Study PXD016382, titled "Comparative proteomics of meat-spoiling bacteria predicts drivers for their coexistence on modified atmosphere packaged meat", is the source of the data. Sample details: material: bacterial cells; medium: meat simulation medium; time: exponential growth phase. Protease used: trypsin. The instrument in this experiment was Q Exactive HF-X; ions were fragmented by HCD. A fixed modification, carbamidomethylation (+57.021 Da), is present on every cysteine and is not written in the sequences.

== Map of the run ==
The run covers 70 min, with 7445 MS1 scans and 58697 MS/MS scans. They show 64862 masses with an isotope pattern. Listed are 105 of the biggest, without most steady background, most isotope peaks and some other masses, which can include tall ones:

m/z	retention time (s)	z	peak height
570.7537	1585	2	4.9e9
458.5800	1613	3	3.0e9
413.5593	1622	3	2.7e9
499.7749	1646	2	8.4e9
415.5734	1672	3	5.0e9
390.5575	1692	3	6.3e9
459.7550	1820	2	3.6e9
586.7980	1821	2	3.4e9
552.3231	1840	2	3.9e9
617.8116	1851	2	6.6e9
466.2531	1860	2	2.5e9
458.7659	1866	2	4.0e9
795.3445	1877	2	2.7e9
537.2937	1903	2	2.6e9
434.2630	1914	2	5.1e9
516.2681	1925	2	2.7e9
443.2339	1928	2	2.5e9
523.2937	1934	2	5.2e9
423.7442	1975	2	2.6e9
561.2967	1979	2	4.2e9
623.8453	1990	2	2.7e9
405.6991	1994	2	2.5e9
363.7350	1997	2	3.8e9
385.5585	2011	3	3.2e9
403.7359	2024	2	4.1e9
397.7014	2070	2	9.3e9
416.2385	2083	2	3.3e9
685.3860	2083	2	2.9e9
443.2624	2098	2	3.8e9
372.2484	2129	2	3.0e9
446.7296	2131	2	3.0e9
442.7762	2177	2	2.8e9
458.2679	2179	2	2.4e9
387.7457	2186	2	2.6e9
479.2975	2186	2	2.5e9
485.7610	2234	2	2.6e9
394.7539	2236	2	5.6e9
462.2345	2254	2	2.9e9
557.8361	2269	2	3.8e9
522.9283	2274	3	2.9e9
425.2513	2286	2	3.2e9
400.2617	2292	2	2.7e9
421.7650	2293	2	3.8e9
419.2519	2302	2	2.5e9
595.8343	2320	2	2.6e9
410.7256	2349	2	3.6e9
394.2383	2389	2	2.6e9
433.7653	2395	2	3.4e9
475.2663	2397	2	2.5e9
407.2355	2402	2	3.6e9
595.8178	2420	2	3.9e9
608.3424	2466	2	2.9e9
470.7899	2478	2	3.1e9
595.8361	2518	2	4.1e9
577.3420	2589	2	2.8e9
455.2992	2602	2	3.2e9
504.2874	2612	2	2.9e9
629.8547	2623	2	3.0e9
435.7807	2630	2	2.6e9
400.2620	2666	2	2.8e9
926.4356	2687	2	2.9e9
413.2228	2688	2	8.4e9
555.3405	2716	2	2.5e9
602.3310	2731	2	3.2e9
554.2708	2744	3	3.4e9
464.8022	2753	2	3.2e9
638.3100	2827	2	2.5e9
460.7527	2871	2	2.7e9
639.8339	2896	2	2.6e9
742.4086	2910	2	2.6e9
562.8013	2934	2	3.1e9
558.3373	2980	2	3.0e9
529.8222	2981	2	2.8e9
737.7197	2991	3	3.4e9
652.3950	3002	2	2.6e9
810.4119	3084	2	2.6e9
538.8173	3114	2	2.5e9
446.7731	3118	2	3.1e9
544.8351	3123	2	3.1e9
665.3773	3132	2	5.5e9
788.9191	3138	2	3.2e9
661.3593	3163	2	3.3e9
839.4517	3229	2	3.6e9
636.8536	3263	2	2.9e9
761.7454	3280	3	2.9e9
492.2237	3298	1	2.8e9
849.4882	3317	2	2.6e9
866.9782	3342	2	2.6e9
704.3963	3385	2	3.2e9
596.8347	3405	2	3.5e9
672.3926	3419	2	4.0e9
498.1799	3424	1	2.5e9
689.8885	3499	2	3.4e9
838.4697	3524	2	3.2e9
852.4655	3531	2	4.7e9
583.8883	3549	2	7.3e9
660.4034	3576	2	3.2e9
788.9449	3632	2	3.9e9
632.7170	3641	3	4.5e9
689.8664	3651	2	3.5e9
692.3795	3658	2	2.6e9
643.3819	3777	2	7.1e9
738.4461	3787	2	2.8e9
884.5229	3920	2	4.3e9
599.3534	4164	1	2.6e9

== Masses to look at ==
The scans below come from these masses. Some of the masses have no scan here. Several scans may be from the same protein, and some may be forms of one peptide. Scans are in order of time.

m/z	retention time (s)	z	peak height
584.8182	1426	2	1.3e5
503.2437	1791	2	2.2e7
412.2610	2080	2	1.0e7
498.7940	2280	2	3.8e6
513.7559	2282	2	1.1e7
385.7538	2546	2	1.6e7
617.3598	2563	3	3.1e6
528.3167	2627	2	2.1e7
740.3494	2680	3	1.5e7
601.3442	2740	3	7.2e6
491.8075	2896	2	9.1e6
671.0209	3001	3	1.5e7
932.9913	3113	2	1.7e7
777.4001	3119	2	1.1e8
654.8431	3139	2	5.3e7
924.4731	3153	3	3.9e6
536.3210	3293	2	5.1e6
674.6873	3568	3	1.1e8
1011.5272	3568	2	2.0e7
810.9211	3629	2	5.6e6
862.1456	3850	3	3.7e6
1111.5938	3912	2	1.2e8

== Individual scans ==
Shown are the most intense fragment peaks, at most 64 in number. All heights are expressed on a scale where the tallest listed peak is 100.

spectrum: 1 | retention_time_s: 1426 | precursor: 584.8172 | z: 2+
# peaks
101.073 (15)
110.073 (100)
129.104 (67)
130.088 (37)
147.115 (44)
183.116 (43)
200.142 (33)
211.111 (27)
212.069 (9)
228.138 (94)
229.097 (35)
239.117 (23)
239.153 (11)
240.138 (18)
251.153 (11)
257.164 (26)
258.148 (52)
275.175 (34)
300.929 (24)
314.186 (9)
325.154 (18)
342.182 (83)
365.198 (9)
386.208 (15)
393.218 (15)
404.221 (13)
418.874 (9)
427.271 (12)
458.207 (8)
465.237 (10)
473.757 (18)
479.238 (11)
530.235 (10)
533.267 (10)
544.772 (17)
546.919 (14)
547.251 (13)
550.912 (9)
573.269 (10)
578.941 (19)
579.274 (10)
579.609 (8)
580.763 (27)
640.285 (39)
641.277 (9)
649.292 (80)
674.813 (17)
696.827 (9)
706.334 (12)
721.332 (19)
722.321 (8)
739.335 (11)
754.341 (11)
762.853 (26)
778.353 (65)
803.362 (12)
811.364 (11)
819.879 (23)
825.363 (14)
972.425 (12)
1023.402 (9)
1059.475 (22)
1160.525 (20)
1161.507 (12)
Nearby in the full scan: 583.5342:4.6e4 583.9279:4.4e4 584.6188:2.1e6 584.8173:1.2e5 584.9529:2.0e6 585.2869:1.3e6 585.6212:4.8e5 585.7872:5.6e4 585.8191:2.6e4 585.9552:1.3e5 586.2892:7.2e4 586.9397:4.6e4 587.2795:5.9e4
Sequences that fit: no peptide assigned

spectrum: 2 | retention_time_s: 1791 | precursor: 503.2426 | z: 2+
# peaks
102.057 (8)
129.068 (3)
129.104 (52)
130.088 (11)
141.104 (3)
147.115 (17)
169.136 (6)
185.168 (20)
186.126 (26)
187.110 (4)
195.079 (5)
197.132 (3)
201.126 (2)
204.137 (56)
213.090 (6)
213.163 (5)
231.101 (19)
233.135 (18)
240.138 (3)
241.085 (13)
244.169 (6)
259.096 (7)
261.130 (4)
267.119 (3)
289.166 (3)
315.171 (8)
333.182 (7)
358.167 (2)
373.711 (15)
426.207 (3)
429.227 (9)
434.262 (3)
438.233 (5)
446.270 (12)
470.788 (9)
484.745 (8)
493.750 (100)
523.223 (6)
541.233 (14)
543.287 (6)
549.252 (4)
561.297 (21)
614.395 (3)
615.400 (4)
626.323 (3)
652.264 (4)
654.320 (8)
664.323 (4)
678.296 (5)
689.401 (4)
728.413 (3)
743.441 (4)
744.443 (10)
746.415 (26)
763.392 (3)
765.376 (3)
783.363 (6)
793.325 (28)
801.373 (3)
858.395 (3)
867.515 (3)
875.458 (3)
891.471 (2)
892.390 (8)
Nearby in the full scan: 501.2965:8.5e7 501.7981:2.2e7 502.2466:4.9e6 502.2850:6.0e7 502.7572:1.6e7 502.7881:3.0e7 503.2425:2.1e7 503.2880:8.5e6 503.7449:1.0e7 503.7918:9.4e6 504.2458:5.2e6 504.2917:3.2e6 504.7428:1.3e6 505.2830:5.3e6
Sequences that fit:
#1 IVDEMENR (prob. 90%)
From: Cell division protein FtsK (CNY62_00040, A0A291KJB9)
Fragment matches: 102.057: E immonium, 185.168: a2, 213.163: b2, 289.166: y2, 549.252: y4, 678.296: y5, 793.325: y6, 892.390: y7

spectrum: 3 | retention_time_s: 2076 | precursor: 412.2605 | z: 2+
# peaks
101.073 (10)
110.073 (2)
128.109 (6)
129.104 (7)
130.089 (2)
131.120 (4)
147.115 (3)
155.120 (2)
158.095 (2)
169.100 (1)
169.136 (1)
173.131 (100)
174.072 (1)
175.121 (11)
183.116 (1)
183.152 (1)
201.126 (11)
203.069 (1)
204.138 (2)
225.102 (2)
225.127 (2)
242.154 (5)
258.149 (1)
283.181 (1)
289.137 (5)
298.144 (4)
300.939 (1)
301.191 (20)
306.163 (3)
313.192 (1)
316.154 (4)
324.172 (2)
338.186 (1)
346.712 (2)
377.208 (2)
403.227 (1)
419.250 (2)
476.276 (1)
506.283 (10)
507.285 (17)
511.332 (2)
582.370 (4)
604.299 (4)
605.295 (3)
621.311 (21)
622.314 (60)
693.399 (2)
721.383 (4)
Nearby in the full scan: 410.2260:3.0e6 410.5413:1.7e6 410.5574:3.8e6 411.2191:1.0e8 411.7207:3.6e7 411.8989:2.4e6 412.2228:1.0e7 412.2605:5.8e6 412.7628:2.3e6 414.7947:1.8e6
Sequences that fit:
#1 IQAPIPGK (prob. 90%)
From: Cell division protein FtsK (CNY62_00040, A0A291KJB9)
Fragment matches: 101.073: Q immonium, 129.104: y1-H2O, 130.089: y1-NH3, 147.115: y1, 204.138: y2, 225.127: b2-NH3, 242.154: b2, 283.181: y3-H2O, 301.191: y3, 313.192: b3, 511.332: y5, 582.370: y6, 693.399: y7-NH3
Probably mixed in: TVDSLMR (2+), giving 175.121: y1, 201.126: b2, 306.163: y2, 316.154: b3, 419.250: y3, 506.283: y4, 621.311: y5

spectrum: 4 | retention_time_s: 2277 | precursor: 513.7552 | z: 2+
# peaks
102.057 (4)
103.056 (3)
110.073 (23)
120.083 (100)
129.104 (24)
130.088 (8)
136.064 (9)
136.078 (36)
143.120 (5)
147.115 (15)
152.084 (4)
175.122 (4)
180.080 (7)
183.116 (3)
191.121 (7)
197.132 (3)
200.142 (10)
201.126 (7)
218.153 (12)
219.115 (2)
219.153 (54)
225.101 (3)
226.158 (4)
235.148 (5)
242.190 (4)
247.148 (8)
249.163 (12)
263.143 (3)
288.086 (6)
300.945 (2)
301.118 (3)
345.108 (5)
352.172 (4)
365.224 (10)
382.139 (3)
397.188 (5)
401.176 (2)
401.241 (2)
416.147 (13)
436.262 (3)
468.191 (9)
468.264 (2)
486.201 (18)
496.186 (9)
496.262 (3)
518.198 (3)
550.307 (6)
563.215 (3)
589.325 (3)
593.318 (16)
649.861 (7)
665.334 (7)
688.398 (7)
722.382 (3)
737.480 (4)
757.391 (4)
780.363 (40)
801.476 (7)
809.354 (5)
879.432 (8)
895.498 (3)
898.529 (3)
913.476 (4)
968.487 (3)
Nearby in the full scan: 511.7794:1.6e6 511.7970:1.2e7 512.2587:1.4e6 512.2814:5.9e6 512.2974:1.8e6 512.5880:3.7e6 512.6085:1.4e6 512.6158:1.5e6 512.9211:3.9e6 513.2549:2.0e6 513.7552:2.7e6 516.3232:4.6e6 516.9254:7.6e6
Sequences that fit:
#1 FVDDNAFAK (prob. 99%)
From: Regulatory protein RecX (recX, A0A1D2LFK7)
Fragment matches: 120.083: F immonium, 129.104: y1-H2O, 130.088: y1-NH3, 147.115: y1, 191.121: internal AF-CO, 200.142: y2-H2O, 201.126: y2-NH3, 218.153: y2, 219.115: internal AF, 219.153: a2, 247.148: b2, 301.118: internal DNA, 345.108: internal DDN, 365.224: y3, 416.147: internal DDNA, 436.262: y4, 550.307: y5, 665.334: y6, 780.363: y7, 809.354: b7, 879.432: y8

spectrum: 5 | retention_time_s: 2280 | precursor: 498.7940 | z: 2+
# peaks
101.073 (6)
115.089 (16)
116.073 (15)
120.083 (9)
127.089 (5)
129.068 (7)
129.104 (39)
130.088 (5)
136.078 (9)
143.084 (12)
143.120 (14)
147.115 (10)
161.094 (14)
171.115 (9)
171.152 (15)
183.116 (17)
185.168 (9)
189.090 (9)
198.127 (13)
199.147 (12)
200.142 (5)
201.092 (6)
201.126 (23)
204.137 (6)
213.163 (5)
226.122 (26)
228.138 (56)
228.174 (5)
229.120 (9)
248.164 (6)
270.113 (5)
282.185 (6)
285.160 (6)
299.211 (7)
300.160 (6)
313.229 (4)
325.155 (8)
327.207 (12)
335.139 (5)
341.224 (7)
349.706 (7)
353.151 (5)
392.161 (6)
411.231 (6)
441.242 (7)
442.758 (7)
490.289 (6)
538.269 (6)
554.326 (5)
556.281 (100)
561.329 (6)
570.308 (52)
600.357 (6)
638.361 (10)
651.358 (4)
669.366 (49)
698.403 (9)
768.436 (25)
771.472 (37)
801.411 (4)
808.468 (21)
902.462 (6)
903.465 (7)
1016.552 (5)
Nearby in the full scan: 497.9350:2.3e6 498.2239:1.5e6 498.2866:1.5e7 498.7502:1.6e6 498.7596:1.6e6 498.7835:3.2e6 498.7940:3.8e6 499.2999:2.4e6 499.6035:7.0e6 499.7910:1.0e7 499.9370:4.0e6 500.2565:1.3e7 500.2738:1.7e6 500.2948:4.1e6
Sequences that fit: no peptide assigned

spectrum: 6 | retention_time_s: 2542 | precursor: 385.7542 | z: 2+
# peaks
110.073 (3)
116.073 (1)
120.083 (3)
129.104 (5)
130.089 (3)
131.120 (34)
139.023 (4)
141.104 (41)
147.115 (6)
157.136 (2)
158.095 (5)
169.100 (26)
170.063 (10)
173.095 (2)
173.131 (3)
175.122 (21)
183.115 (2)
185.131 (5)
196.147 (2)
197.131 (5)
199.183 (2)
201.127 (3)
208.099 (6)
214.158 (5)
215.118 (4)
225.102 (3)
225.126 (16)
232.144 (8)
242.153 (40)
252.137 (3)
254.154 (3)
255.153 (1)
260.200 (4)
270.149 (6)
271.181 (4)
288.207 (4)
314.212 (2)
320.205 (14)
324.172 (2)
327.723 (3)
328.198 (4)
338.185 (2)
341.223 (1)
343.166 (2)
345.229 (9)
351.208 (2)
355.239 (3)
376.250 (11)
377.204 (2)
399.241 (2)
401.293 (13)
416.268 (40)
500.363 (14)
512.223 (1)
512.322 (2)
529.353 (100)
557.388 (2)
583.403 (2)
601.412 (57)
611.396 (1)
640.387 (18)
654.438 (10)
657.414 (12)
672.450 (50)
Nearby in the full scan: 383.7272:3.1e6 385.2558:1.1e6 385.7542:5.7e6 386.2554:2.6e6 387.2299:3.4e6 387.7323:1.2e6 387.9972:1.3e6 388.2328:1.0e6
Sequences that fit:
#1 LQIALGR (prob. 99%)
From: Cell division protein FtsK (CNY62_00040, A0A291KJB9)
Fragment matches: 157.136: internal IA-CO, 158.095: y1-NH3, 175.122: y1, 185.131: internal IA, 214.158: a2, 215.118: y2-NH3, 225.126: b2-NH3, 232.144: y2, 242.153: b2, 345.229: y3, 355.239: b3, 399.241: y4-NH3, 416.268: y4, 512.322: y5-NH3, 529.353: y5, 640.387: y6-NH3, 657.414: y6

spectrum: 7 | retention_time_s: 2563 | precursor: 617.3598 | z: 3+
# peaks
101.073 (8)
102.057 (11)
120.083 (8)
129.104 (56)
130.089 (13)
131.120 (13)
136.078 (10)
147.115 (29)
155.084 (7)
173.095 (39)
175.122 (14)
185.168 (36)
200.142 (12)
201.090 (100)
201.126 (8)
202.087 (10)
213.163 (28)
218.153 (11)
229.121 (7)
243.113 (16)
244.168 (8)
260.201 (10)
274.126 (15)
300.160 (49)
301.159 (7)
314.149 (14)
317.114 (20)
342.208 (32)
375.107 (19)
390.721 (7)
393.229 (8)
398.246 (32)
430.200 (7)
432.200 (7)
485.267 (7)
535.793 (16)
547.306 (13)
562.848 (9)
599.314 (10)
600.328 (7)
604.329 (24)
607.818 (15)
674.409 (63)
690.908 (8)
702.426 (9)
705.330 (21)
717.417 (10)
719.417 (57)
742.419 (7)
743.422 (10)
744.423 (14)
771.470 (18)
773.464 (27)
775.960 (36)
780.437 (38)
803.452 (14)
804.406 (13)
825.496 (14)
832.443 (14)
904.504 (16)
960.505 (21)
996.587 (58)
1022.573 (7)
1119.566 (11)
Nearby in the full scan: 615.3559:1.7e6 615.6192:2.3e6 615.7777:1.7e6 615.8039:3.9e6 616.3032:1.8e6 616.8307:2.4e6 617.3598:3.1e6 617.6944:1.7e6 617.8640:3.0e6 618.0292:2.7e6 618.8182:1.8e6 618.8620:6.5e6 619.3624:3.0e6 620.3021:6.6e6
Sequences that fit:
#1 AEVLGNAAKPQPITELAK (prob. 99%)
From: Cell division protein FtsK (CNY62_00040, A0A291KJB9)
Fragment matches: 101.073: Q immonium, 102.057: E immonium, 129.104: y1-H2O, 130.089: y1-NH3, 147.115: y1, 173.095: a2, 185.168: internal VL-CO, 200.142: y2-H2O, 201.090: b2, 201.126: y2-NH3, 213.163: internal VL, 218.153: y2, 229.121: internal EV, 243.113: internal GNA, 300.160: b3, 314.149: internal GNAA, 342.208: internal EVL, 562.848: y10++, 690.908: y13++, 719.417: y14++, 771.470: y7, 775.960: y15++, 825.496: y16++, 996.587: y9

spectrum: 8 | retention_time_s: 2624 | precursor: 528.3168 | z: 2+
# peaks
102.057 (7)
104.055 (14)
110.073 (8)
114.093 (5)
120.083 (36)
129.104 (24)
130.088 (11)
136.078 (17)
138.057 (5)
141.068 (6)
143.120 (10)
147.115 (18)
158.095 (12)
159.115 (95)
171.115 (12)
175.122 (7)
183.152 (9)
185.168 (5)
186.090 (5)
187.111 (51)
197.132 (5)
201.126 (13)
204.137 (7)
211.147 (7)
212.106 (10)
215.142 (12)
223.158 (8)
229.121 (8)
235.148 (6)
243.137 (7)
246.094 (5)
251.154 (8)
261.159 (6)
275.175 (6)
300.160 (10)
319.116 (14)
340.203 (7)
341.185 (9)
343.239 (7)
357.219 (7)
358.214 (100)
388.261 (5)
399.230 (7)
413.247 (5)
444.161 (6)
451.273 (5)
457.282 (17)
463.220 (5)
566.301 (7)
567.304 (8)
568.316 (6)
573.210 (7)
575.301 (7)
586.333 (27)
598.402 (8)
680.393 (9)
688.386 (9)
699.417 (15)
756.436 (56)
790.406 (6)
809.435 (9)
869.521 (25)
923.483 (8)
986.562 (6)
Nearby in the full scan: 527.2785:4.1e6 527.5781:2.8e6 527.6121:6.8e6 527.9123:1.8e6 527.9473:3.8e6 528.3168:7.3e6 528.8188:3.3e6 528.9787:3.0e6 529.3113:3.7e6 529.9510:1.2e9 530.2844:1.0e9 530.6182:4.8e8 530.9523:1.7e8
Sequences that fit:
#1 SVIGIEVPNK (prob. 99%)
From: Cell division protein FtsK (CNY62_00040, A0A291KJB9)
Fragment matches: 102.057: E immonium, 129.104: y1-H2O, 130.088: y1-NH3, 143.120: internal IG-CO, 147.115: y1, 159.115: a2, 171.115: internal IG, 187.111: b2, 197.132: internal VP, 201.126: internal EV-CO, 212.106: internal PN, 215.142: internal IE-CO, 229.121: internal EV, 243.137: internal IE, 261.159: y2, 300.160: internal GIE, 340.203: y3-H2O, 341.185: y3-NH3, 357.219: b4, 358.214: y3, 399.230: internal GIEV, 413.247: internal IGIE, 457.282: y4, 568.316: y5-H2O, 586.333: y5, 699.417: y6, 756.436: y7, 869.521: y8

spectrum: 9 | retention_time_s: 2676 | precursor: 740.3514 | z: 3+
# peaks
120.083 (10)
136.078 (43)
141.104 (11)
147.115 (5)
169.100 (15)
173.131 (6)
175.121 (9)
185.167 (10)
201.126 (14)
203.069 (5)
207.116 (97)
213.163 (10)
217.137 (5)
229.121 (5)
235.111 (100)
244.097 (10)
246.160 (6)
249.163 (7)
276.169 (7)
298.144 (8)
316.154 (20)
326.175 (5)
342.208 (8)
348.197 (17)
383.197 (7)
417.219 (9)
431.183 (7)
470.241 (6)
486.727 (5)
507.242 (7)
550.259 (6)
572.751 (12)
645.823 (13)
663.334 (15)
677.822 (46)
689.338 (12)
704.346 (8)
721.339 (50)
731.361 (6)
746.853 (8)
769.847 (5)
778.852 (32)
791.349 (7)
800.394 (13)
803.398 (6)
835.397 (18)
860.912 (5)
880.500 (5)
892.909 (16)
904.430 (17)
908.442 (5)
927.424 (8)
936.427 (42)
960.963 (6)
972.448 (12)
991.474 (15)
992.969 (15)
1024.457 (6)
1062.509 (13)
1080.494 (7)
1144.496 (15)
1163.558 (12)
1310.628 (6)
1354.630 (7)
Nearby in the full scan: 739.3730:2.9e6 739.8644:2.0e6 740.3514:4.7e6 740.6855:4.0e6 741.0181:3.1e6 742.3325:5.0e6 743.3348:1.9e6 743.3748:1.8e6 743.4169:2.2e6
Sequences that fit:
#1 AYLSDLDSPIGDGDHGVNM(ox)AR (prob. 99%)
From: phosphoenolpyruvate--glycerone phosphotransferase (dhaL, A0A1D2KTQ8)
Fragment matches: 136.078: Y immonium, 173.131: internal LS-CO, 175.121: y1, 201.126: internal LS, 203.069: internal SD, 207.116: a2, 229.121: internal DL, 235.111: b2, 246.160: y2, 298.144: internal LSD-H2O, 316.154: internal LSD, 348.197: b3, 383.197: internal PIGD, 417.219: b4-H2O, 431.183: internal SDLD, 486.727: y9++, 507.242: y4, 550.259: b5, 572.751: y11++, 645.823: y13-CH4SO++, 677.822: y13++, 689.338: y14-CH4SO++, 721.339: y14++, 769.847: b15-H2O++, 778.852: b15++, 800.394: y7, 803.398: y16-CH4SO++, 835.397: y16++, 860.912: y17-CH4SO++, 892.909: y17++, 904.430: y18-CH4SO++, 908.442: y9-CH4SO, 927.424: y18-H2O++, 936.427: y18++, 972.448: y9, 992.969: y19++, 1080.494: y11-CH4SO, 1144.496: y11, 1354.630: y13
Probably mixed in: APFTASIDADDVEK (2+), giving 147.115: y1, 169.100: b2, 791.349: y7, 991.474: y9, 1062.509: y10, 1163.558: y11, 1310.628: y12

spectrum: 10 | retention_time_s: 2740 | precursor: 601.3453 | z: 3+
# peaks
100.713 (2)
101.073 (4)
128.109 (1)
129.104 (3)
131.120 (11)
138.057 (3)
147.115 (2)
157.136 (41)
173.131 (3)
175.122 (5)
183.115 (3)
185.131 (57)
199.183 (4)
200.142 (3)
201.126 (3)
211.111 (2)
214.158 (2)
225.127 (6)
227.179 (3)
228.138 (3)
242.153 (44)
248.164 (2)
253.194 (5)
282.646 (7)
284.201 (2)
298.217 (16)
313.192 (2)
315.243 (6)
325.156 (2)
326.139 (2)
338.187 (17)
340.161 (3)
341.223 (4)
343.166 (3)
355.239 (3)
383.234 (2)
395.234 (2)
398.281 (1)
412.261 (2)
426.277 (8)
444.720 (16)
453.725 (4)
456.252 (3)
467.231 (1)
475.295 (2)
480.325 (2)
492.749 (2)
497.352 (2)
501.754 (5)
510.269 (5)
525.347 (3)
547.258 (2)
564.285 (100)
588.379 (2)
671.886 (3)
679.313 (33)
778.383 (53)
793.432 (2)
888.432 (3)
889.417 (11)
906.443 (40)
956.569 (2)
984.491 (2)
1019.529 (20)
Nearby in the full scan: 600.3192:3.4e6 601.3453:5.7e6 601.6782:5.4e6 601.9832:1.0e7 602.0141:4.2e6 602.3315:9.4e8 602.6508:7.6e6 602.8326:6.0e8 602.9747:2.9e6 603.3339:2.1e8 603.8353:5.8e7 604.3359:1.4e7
Sequences that fit:
#1 VTEEKLNSEALITNLK (prob. 90%)
From: phosphoenolpyruvate--glycerone phosphotransferase (dhaL, A0A1D2KTQ8)
Fragment matches: 147.115: y1, 173.131: a2, 183.115: b2-H2O, 201.126: b2, 475.295: y4, 588.379: y5

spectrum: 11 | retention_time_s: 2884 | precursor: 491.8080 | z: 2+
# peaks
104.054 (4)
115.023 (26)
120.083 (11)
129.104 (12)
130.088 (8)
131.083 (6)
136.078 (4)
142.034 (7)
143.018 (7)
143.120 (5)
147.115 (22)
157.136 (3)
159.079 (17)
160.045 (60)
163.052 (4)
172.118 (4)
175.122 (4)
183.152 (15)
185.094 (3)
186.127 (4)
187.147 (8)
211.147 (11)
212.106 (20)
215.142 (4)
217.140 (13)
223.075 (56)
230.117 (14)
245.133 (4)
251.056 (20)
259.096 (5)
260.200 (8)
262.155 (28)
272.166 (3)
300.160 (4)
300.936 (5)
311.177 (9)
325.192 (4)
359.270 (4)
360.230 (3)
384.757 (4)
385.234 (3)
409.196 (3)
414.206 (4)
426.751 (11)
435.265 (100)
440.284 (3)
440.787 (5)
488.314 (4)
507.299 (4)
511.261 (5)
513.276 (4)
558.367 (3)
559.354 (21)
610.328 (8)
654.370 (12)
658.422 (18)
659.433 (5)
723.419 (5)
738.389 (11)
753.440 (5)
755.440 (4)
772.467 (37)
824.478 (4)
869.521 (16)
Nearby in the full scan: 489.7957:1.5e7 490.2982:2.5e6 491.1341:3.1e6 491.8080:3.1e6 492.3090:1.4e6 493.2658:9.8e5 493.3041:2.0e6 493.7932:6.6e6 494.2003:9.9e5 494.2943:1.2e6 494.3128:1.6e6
Sequences that fit:
#1 LPNVAEVIK (prob. 99%)
From: Ribonucleoside-diphosphate reductase subunit beta (CNY62_10780, A0A291KHW6)
Fragment matches: 129.104: y1-H2O, 130.088: y1-NH3, 147.115: y1, 183.152: a2, 211.147: b2, 260.200: y2, 300.160: internal VAE, 311.177: internal PNV, 325.192: b3, 359.270: y3, 414.206: internal NVAE, 426.751: y8-NH3++, 435.265: y8++, 488.314: y4, 511.261: internal PNVAE, 559.354: y5, 610.328: internal PNVAEV, 658.422: y6, 723.419: b7, 755.440: y7-NH3, 772.467: y7, 869.521: y8

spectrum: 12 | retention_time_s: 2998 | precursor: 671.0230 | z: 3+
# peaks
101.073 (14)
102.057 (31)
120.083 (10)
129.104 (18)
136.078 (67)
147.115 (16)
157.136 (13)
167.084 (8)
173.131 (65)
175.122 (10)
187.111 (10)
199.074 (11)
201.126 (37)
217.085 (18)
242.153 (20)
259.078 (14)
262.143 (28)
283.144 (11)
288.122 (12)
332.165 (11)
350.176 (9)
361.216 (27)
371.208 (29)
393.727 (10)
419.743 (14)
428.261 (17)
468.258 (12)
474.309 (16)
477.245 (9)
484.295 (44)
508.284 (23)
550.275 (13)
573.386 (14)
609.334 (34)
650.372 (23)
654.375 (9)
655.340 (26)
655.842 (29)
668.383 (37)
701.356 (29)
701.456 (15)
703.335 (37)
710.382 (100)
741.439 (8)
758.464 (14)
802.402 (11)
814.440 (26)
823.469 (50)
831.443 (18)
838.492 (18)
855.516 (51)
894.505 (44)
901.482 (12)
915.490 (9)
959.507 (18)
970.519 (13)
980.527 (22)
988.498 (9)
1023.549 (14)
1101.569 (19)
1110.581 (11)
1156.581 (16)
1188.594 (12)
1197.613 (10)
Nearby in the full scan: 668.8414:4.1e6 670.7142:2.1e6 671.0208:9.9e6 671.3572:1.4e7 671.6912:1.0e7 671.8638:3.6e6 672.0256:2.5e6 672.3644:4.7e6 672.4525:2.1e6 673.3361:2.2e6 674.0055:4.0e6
Sequences that fit:
#1 SLEKNELSSEAITTFVDK (prob. 99%)
From: phosphoenolpyruvate--glycerone phosphotransferase (dhaL, A0A1D2KTQ8)
Fragment matches: 102.057: E immonium, 120.083: F immonium, 129.104: y1-H2O, 147.115: y1, 173.131: a2, 201.126: b2, 262.143: y2, 288.122: internal SEA, 332.165: internal TTF-H2O, 350.176: internal TTF, 361.216: y3, 508.284: y4, 550.275: b10-H2O++, 609.334: y5, 701.356: b6, 710.382: y6, 814.440: b7, 823.469: y7, 894.505: y8, 901.482: b8, 1023.549: y9, 1110.581: y10, 1188.594: b11, 1197.613: y11
Probably mixed in: LQWLVPESNEK (2+), giving 242.153: b2, 703.335: y6, 802.402: y7, 915.490: y8, 1101.569: y9

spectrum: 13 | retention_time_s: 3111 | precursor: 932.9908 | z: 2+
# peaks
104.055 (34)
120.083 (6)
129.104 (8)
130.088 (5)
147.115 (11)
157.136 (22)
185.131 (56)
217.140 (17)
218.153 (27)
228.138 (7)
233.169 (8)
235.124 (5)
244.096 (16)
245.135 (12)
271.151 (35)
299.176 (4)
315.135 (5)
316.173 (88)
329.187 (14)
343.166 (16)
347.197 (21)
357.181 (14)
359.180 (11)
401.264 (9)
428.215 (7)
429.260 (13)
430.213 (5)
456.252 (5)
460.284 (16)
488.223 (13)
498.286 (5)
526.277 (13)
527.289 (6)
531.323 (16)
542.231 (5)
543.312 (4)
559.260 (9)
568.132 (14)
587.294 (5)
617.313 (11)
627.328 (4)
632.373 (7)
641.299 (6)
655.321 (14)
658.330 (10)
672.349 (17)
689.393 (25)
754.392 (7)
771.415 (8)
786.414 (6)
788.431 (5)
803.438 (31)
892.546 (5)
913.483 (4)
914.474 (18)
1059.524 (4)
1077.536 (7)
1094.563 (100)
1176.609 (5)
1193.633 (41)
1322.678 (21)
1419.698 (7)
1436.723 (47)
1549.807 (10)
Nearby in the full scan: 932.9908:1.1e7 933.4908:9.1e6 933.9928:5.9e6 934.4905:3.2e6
Sequences that fit:
#1 ALMINEVYQNGTALEAK (prob. 99%)
From: Ribonucleoside-diphosphate reductase subunit beta (CNY62_10780, A0A291KHW6)
Fragment matches: 104.055: M immonium, 129.104: y1-H2O, 130.088: y1-NH3, 147.115: y1, 157.136: a2, 185.131: b2, 217.140: internal LM-CO, 218.153: y2, 228.138: internal IN, 244.096: internal NE, 245.135: internal LM, 316.173: b3, 329.187: y3-H2O, 343.166: internal NEV, 347.197: y3, 357.181: internal INE, 359.180: internal MIN, 401.264: a4, 429.260: b4, 456.252: internal INEV, 460.284: y4, 488.223: internal MINE, 526.277: b5-NH3, 531.323: y5, 632.373: y6, 655.321: b6-NH3, 672.349: b6, 689.393: y7, 754.392: b7-NH3, 771.415: b7, 786.414: y8-NH3, 803.438: y8, 913.483: y9-H2O, 914.474: y9-NH3, 1077.536: y10-NH3, 1094.563: y10, 1176.609: y11-NH3, 1193.633: y11, 1322.678: y12, 1419.698: y13-NH3, 1436.723: y13, 1549.807: y14

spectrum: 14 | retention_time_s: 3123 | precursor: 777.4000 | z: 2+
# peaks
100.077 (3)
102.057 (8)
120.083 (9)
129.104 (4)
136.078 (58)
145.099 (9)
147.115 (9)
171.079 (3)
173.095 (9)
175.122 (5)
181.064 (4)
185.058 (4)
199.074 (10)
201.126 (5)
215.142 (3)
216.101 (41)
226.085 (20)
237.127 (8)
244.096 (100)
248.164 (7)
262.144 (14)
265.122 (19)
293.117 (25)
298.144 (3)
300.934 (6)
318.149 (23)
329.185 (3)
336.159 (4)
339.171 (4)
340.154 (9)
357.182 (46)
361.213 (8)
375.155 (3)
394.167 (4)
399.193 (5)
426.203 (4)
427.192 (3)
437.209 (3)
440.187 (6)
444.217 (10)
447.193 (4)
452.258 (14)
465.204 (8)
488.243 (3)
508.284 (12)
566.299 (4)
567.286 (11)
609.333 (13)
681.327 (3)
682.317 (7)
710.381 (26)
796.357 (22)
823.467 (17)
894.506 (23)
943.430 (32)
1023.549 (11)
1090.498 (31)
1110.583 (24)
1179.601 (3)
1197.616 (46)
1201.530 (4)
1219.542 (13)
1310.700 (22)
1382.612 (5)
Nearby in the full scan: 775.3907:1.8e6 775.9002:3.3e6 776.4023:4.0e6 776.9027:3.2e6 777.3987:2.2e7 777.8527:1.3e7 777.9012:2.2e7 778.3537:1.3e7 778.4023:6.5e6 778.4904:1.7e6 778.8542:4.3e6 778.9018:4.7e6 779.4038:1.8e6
Compared with scan 12, this peptide measures about 457.26 Da lighter. Recurring here: that scan's y4, y5, y6, y7, y8, y9, y10 and y11. Shifted by that mass: scan 12's b6 to 244.096 (b2 here), b7 to 357.182 (b3 here), b8 to 444.217 (b4 here).
Sequences that fit:
#1 NELSSEAITTFVDK (prob. 99%)
From: phosphoenolpyruvate--glycerone phosphotransferase (dhaL, A0A1D2KTQ8)
Fragment matches: 102.057: E immonium, 120.083: F immonium, 129.104: y1-H2O, 147.115: y1, 201.126: internal LS, 215.142: internal IT, 216.101: a2, 226.085: b2-H2O, 244.096: b2, 262.144: y2, 329.185: a3, 339.171: b3-H2O, 340.154: b3-NH3, 357.182: b3, 361.213: y3, 375.155: internal SSEA, 426.203: b4-H2O, 427.192: b4-NH3, 444.217: b4, 508.284: y4, 609.333: y5, 710.381: y6, 823.467: y7, 894.506: y8, 1023.549: y9, 1110.583: y10, 1179.601: y11-H2O, 1197.616: y11, 1310.700: y12
Probably mixed in: ATYEFFNDNGFTK (2+), giving 173.095: b2, 248.164: y2, 336.159: b3, 452.258: y4, 465.204: b4, 566.299: y5, 681.327: y6

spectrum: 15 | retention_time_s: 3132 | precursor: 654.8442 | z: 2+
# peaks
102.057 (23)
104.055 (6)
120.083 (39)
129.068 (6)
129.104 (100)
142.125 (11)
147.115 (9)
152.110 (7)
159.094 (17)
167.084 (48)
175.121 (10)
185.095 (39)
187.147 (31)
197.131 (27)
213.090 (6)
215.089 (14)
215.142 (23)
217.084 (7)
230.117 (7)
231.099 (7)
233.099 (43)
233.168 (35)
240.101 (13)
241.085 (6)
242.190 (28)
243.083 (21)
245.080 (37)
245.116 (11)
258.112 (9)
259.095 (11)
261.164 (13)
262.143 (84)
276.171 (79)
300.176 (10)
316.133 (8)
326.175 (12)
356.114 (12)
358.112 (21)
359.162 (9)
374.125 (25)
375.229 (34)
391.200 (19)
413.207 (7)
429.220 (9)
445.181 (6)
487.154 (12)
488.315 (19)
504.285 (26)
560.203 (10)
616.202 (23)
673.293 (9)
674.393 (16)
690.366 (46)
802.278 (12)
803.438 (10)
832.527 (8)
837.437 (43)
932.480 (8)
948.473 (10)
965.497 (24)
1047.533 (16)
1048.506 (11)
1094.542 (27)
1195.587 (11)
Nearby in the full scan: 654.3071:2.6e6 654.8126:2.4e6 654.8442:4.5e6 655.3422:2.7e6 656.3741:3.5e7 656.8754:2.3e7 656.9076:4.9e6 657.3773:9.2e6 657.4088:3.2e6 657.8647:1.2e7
Sequences that fit:
#1 LTEQFWLDTR (prob. 99%)
From: Ribonucleoside-diphosphate reductase subunit beta (CNY62_10780, A0A291KHW6)
Fragment matches: 102.057: E immonium, 120.083: F immonium, 159.094: W immonium, 175.121: y1, 187.147: a2, 197.131: b2-H2O, 215.142: b2, 276.171: y2, 326.175: b3-H2O, 359.162: internal TEQ, 391.200: y3, 504.285: y4, 690.366: y5, 837.437: y6, 948.473: y7-NH3, 965.497: y7, 1094.542: y8, 1195.587: y9

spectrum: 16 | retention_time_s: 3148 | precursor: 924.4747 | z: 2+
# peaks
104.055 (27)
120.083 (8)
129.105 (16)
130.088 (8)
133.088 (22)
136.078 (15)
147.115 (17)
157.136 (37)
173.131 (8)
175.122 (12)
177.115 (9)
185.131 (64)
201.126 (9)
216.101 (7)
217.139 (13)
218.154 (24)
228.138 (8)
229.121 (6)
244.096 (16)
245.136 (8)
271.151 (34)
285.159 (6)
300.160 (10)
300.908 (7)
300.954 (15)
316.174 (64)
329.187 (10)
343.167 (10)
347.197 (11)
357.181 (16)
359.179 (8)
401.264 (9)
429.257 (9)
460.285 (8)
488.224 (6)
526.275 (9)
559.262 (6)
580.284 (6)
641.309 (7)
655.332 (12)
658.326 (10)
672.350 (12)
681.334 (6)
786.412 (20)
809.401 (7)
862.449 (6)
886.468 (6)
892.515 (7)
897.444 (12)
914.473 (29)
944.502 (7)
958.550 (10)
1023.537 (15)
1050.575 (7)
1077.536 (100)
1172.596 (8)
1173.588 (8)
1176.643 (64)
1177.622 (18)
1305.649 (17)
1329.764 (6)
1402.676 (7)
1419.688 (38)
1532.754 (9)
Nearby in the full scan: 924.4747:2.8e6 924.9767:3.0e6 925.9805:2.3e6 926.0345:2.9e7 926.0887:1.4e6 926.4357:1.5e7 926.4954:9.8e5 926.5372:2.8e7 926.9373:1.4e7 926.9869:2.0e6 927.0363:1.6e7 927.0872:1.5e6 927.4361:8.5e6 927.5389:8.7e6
Relative to scan 13, the neutral mass is about 17.03 Da lighter. Recurring here: that scan's b2, b3, b4, b6, y1, y2, y3 and y4. Shifted by that mass: scan 13's y8 to 786.412, y10 to 1077.536, y12 to 1305.649, y13 to 1419.688.
Sequences that fit:
#1 ALMINEVYQN(-nh3)GTALEAK (prob. 70%)
From: Ribonucleoside-diphosphate reductase subunit beta (CNY62_10780, A0A291KHW6), if the peptide is right
Fragment matches: 104.055: M immonium, 129.105: y1-H2O, 130.088: y1-NH3, 136.078: Y immonium, 147.115: y1, 157.136: a2, 185.131: b2, 201.126: y2-NH3, 216.101: internal NE-CO, 217.139: internal LM-CO, 218.154: y2, 228.138: internal IN, 229.121: internal EV, 244.096: internal NE, 245.136: internal LM, 316.174: b3, 329.187: y3-H2O, 343.167: internal NEV, 347.197: y3, 357.181: internal INE, 359.179: internal MIN, 401.264: a4, 429.257: b4, 460.285: y4, 488.224: internal MINE, 526.275: b5-NH3, 655.332: b6-NH3, 672.350: b6, 786.412: y8, 897.444: y9-NH3, 914.473: y9, 1077.536: y10, 1305.649: y12, 1402.676: y13-NH3, 1419.688: y13

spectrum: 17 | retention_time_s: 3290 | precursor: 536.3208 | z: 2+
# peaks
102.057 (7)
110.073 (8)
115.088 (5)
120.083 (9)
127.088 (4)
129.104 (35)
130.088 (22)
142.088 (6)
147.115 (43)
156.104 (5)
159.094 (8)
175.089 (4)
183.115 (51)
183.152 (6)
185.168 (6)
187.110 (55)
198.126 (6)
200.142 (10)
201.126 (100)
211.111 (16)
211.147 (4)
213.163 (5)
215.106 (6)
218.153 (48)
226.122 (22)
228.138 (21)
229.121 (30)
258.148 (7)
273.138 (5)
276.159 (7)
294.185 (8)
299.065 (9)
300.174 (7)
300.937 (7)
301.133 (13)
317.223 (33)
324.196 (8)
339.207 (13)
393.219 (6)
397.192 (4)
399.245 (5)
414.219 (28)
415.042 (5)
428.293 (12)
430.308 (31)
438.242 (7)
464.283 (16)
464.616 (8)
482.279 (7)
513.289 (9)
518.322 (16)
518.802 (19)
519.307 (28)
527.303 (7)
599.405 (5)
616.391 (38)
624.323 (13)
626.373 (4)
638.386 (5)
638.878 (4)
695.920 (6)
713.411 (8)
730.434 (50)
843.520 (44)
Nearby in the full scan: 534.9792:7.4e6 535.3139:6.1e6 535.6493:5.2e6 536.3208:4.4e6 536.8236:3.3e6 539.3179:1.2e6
Sequences that fit:
#1 EVLNWLVAK (prob. 99%)
From: Cell division protein FtsK (CNY62_00040, A0A291KJB9)
Fragment matches: 102.057: a1, 129.104: y1-H2O, 130.088: y1-NH3, 147.115: y1, 159.094: W immonium, 185.168: internal VL-CO, 200.142: y2-H2O, 201.126: a2, 211.111: b2-H2O, 213.163: internal VL, 218.153: y2, 228.138: internal LN, 229.121: b2, 273.138: internal NW-CO, 300.174: internal WL, 301.133: internal NW, 317.223: y3, 324.196: b3-H2O, 399.245: internal WLV, 414.219: internal LNW, 430.308: y4, 438.242: b4-H2O, 513.289: internal VLNW, 527.303: internal LNWL, 616.391: y5, 624.323: b5-H2O, 713.411: y6-NH3, 730.434: y6, 843.520: y7

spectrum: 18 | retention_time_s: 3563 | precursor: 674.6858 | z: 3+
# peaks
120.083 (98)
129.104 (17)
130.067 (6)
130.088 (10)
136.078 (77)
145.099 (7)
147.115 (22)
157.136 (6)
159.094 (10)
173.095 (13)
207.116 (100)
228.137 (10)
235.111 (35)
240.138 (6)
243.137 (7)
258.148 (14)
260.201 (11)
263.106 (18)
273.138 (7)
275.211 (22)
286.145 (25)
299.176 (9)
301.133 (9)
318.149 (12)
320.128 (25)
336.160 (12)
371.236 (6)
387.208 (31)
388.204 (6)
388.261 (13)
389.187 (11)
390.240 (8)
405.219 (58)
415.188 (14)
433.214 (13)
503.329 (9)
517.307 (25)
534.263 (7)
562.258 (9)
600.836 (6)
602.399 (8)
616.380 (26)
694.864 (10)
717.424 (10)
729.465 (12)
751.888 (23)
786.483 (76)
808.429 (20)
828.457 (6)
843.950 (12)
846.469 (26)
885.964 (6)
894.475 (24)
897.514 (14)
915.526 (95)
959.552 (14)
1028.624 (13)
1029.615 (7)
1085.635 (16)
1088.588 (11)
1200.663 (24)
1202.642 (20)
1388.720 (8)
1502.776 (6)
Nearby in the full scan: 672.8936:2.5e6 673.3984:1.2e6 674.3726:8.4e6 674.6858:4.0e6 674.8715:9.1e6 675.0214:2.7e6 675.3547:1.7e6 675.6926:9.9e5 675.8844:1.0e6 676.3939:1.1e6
Sequences that fit:
#1 AYTAINWNEIEDVLDKK (prob. 99%)
From: Ribonucleoside-diphosphate reductase subunit beta (CNY62_10780, A0A291KHW6)
Fragment matches: 129.104: y1-H2O, 130.088: y1-NH3, 136.078: Y immonium, 145.099: internal TA-CO, 147.115: y1, 159.094: W immonium, 173.095: internal TA, 207.116: a2, 228.137: internal IN, 235.111: b2, 243.137: internal EI, 273.138: internal NW-CO, 275.211: y2, 299.176: internal AIN, 301.133: internal NW, 318.149: b3-H2O, 336.160: b3, 389.187: b4-H2O, 390.240: y3, 503.329: y4, 602.399: y5, 694.864: y11++, 717.424: y6, 751.888: y12++, 808.429: y13++, 828.457: y7-H2O, 843.950: y14++, 846.469: y7, 885.964: y15-NH3++, 894.475: y15++, 959.552: y8, 1202.642: y10, 1388.720: y11, 1502.776: y12
Probably mixed in: FNGIEGLVEQLK (2+), giving 260.201: y2, 388.261: y3, 517.307: y4, 616.380: y5, 729.465: y6, 786.483: y7, 915.526: y8, 1085.635: y10

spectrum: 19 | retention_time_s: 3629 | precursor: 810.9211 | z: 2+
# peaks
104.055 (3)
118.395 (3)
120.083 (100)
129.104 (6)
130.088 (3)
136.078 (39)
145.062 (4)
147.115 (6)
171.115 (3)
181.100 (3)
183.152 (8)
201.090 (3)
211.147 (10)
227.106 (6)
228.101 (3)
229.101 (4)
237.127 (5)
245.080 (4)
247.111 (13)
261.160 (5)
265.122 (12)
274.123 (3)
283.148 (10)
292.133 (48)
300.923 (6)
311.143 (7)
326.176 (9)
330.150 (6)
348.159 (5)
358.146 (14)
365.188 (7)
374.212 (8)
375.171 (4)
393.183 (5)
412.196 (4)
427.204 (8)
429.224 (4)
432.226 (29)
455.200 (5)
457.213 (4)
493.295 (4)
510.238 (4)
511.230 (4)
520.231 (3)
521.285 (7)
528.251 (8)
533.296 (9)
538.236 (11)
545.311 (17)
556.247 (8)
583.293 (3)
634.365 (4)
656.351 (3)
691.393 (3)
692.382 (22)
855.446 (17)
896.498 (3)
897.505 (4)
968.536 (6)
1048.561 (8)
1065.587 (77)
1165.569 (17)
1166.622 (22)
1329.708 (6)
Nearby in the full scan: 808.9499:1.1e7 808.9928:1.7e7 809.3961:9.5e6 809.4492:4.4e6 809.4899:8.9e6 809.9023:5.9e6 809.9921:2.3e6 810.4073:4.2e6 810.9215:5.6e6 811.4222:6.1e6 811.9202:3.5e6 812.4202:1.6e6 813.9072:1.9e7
Sequences that fit:
#1 SGFYTPLYFLGNNK (prob. 99%)
From: Ribonucleoside-diphosphate reductase subunit beta (CNY62_10780, A0A291KHW6)
Fragment matches: 120.083: F immonium, 129.104: y1-H2O, 130.088: y1-NH3, 136.078: Y immonium, 145.062: b2, 147.115: y1, 171.115: internal LG, 183.152: internal PL-CO, 211.147: internal PL, 237.127: internal YT-CO, 247.111: internal YT-H2O, 261.160: y2, 265.122: internal YT, 274.123: b3-H2O, 283.148: internal FY-CO, 292.133: b3, 311.143: internal FY, 374.212: internal PLY, 427.204: a4, 432.226: y4, 455.200: b4, 521.285: internal PLYF, 528.251: a5, 533.296: y9++, 538.236: b5-H2O, 545.311: y5, 556.247: b5, 634.365: internal PLYFL, 656.351: y11-H2O++, 691.393: internal PLYFLG, 692.382: y6, 855.446: y7, 968.536: y8, 1048.561: y9-NH3, 1065.587: y9, 1329.708: y11

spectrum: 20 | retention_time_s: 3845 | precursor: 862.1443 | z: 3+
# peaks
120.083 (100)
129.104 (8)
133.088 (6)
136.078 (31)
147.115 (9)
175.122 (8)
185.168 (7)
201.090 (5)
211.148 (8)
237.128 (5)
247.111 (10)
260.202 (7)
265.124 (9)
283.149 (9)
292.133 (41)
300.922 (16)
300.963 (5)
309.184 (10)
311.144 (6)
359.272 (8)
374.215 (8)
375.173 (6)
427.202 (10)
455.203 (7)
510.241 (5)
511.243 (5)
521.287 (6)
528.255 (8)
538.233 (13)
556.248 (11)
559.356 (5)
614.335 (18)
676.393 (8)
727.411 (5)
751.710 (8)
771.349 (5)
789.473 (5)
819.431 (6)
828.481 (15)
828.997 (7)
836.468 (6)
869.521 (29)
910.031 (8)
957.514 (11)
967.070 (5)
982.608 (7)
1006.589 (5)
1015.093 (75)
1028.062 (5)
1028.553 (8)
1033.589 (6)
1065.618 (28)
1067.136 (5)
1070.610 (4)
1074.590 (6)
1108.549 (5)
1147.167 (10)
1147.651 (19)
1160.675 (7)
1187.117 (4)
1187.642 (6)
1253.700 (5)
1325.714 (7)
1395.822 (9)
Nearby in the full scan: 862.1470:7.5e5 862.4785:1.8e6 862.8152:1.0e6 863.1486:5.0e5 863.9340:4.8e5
Relative to scan 19, the neutral mass is about 963.58 Da heavier. Recurring here: that scan's b3, b4, b5 and y1. Moved by the same mass, divided by the ion's charge: that scan's y4 to 1395.822 (y13 here), y9++ to 1015.093 (y18++ here).
Sequences that fit:
#1 SGFYTPLYFLGNNKLPNVAEVIK (prob. 99%)
From: Ribonucleoside-diphosphate reductase subunit beta (CNY62_10780, A0A291KHW6)
Fragment matches: 120.083: F immonium, 129.104: y1-H2O, 136.078: Y immonium, 147.115: y1, 201.090: internal AE, 211.148: internal PL, 237.128: internal YT-CO, 247.111: internal YT-H2O, 260.202: y2, 265.124: internal YT, 283.149: internal FY-CO, 292.133: b3, 311.144: internal FY, 359.272: y3, 374.215: internal PLY, 427.202: a4, 455.203: b4, 521.287: internal PLYF, 528.255: a5, 538.233: b5-H2O, 556.248: b5, 559.356: y5, 828.481: y15++, 869.521: y8, 910.031: y16++, 982.608: y9, 1006.589: y18-NH3++, 1015.093: y18++, 1065.618: y19++, 1395.822: y13

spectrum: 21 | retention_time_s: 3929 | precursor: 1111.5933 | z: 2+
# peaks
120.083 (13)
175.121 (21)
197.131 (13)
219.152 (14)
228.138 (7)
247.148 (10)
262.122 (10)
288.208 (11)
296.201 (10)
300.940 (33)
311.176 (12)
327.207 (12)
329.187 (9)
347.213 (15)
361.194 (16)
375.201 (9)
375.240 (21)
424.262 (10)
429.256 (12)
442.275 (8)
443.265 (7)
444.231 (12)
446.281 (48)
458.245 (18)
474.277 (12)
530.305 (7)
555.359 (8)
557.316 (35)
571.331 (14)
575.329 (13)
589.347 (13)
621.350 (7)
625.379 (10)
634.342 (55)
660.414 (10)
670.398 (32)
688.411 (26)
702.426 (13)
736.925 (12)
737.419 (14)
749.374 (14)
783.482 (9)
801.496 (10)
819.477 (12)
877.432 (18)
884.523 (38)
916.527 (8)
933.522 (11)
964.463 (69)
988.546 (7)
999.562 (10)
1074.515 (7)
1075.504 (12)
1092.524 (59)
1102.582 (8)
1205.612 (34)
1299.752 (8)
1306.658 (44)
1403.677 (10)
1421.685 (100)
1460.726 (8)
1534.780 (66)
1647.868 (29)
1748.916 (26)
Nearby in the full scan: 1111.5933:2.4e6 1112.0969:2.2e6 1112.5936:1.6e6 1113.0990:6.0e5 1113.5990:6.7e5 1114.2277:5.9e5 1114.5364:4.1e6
Sequences that fit:
#1 VFGGLTLLDTLQSQDGMASLR (prob. 99%)
From: Ribonucleoside-diphosphate reductase subunit beta (CNY62_10780, A0A291KHW6)
Fragment matches: 120.083: F immonium, 175.121: y1, 219.152: a2, 228.138: internal GGL, 247.148: b2, 262.122: internal FGG, 288.208: y2, 311.176: internal LQS-H2O, 329.187: internal LQS, 361.194: b4, 375.240: y3, 429.256: y4-NH3, 446.281: y4, 474.277: b5, 557.316: b6-H2O, 575.329: b6, 634.342: y6, 660.414: a7, 670.398: b7-H2O, 688.411: b7, 749.374: y7, 783.482: b8-H2O, 801.496: b8, 877.432: y8, 916.527: b9, 964.463: y9, 999.562: b10-H2O, 1074.515: y10-H2O, 1075.504: y10-NH3, 1092.524: y10, 1102.582: precursor-H2O++, 1205.612: y11, 1306.658: y12, 1403.677: y13-H2O, 1421.685: y13, 1534.780: y14, 1647.868: y15, 1748.916: y16

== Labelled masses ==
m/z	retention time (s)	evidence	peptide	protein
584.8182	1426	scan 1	unassigned	-
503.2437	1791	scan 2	IVDEMENR	Cell division protein FtsK (A0A291KJB9)
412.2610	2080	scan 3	IQAPIPGK	Cell division protein FtsK (A0A291KJB9)
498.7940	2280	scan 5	unassigned	-
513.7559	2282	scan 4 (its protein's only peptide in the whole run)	FVDDNAFAK	recX (rests on one peptide)
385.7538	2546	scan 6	LQIALGR	Cell division protein FtsK (A0A291KJB9)
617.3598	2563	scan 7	AEVLGNAAKPQPITELAK	Cell division protein FtsK (A0A291KJB9)
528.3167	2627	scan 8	SVIGIEVPNK	Cell division protein FtsK (A0A291KJB9)
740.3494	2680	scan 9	AYLSDLDSPIGDGDHGVNM(ox)AR	dhaL
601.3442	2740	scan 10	VTEEKLNSEALITNLK	dhaL
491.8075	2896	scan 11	LPNVAEVIK	Ribonucleoside-diphosphate reductase subunit beta (A0A291KHW6)
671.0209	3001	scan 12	SLEKNELSSEAITTFVDK	dhaL
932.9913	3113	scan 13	ALMINEVYQNGTALEAK	Ribonucleoside-diphosphate reductase subunit beta (A0A291KHW6)
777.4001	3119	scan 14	NELSSEAITTFVDK	dhaL
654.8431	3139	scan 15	LTEQFWLDTR	Ribonucleoside-diphosphate reductase subunit beta (A0A291KHW6)
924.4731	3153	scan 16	ALMINEVYQN(-nh3)GTALEAK (uncertain)	Ribonucleoside-diphosphate reductase subunit beta (A0A291KHW6), if the peptide is right
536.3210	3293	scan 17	EVLNWLVAK	Cell division protein FtsK (A0A291KJB9)
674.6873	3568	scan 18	AYTAINWNEIEDVLDKK	Ribonucleoside-diphosphate reductase subunit beta (A0A291KHW6)
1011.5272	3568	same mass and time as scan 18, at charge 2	AYTAINWNEIEDVLDKK	Ribonucleoside-diphosphate reductase subunit beta (A0A291KHW6)
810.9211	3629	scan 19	SGFYTPLYFLGNNK	Ribonucleoside-diphosphate reductase subunit beta (A0A291KHW6)
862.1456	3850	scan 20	SGFYTPLYFLGNNKLPNVAEVIK	Ribonucleoside-diphosphate reductase subunit beta (A0A291KHW6)
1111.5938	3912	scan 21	VFGGLTLLDTLQSQDGMASLR	Ribonucleoside-diphosphate reductase subunit beta (A0A291KHW6)

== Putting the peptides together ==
- Scans 2, 3, 6, 7, 8 and 17: 6 peptides of Cell division protein FtsK (CNY62_00040, A0A291KJB9). These scans cover residues 145-153, 212-229, 343-360, 383-389 and 697-704 of its 729 residues.
- Scans 9, 10, 12 and 14: 4 peptides of phosphoenolpyruvate--glycerone phosphotransferase (dhaL, A0A1D2KTQ8). These scans cover residues 23-43, 93-108 and 137-154 of its 198 residues.
- Scans 11, 13, 15, 18, 19, 20 and 21: 7 peptides of Ribonucleoside-diphosphate reductase subunit beta (CNY62_10780, A0A291KHW6). These scans cover residues 34-50, 55-64, 88-108, 164-180 and 193-215 of its 347 residues. Scan 16 may belong here too.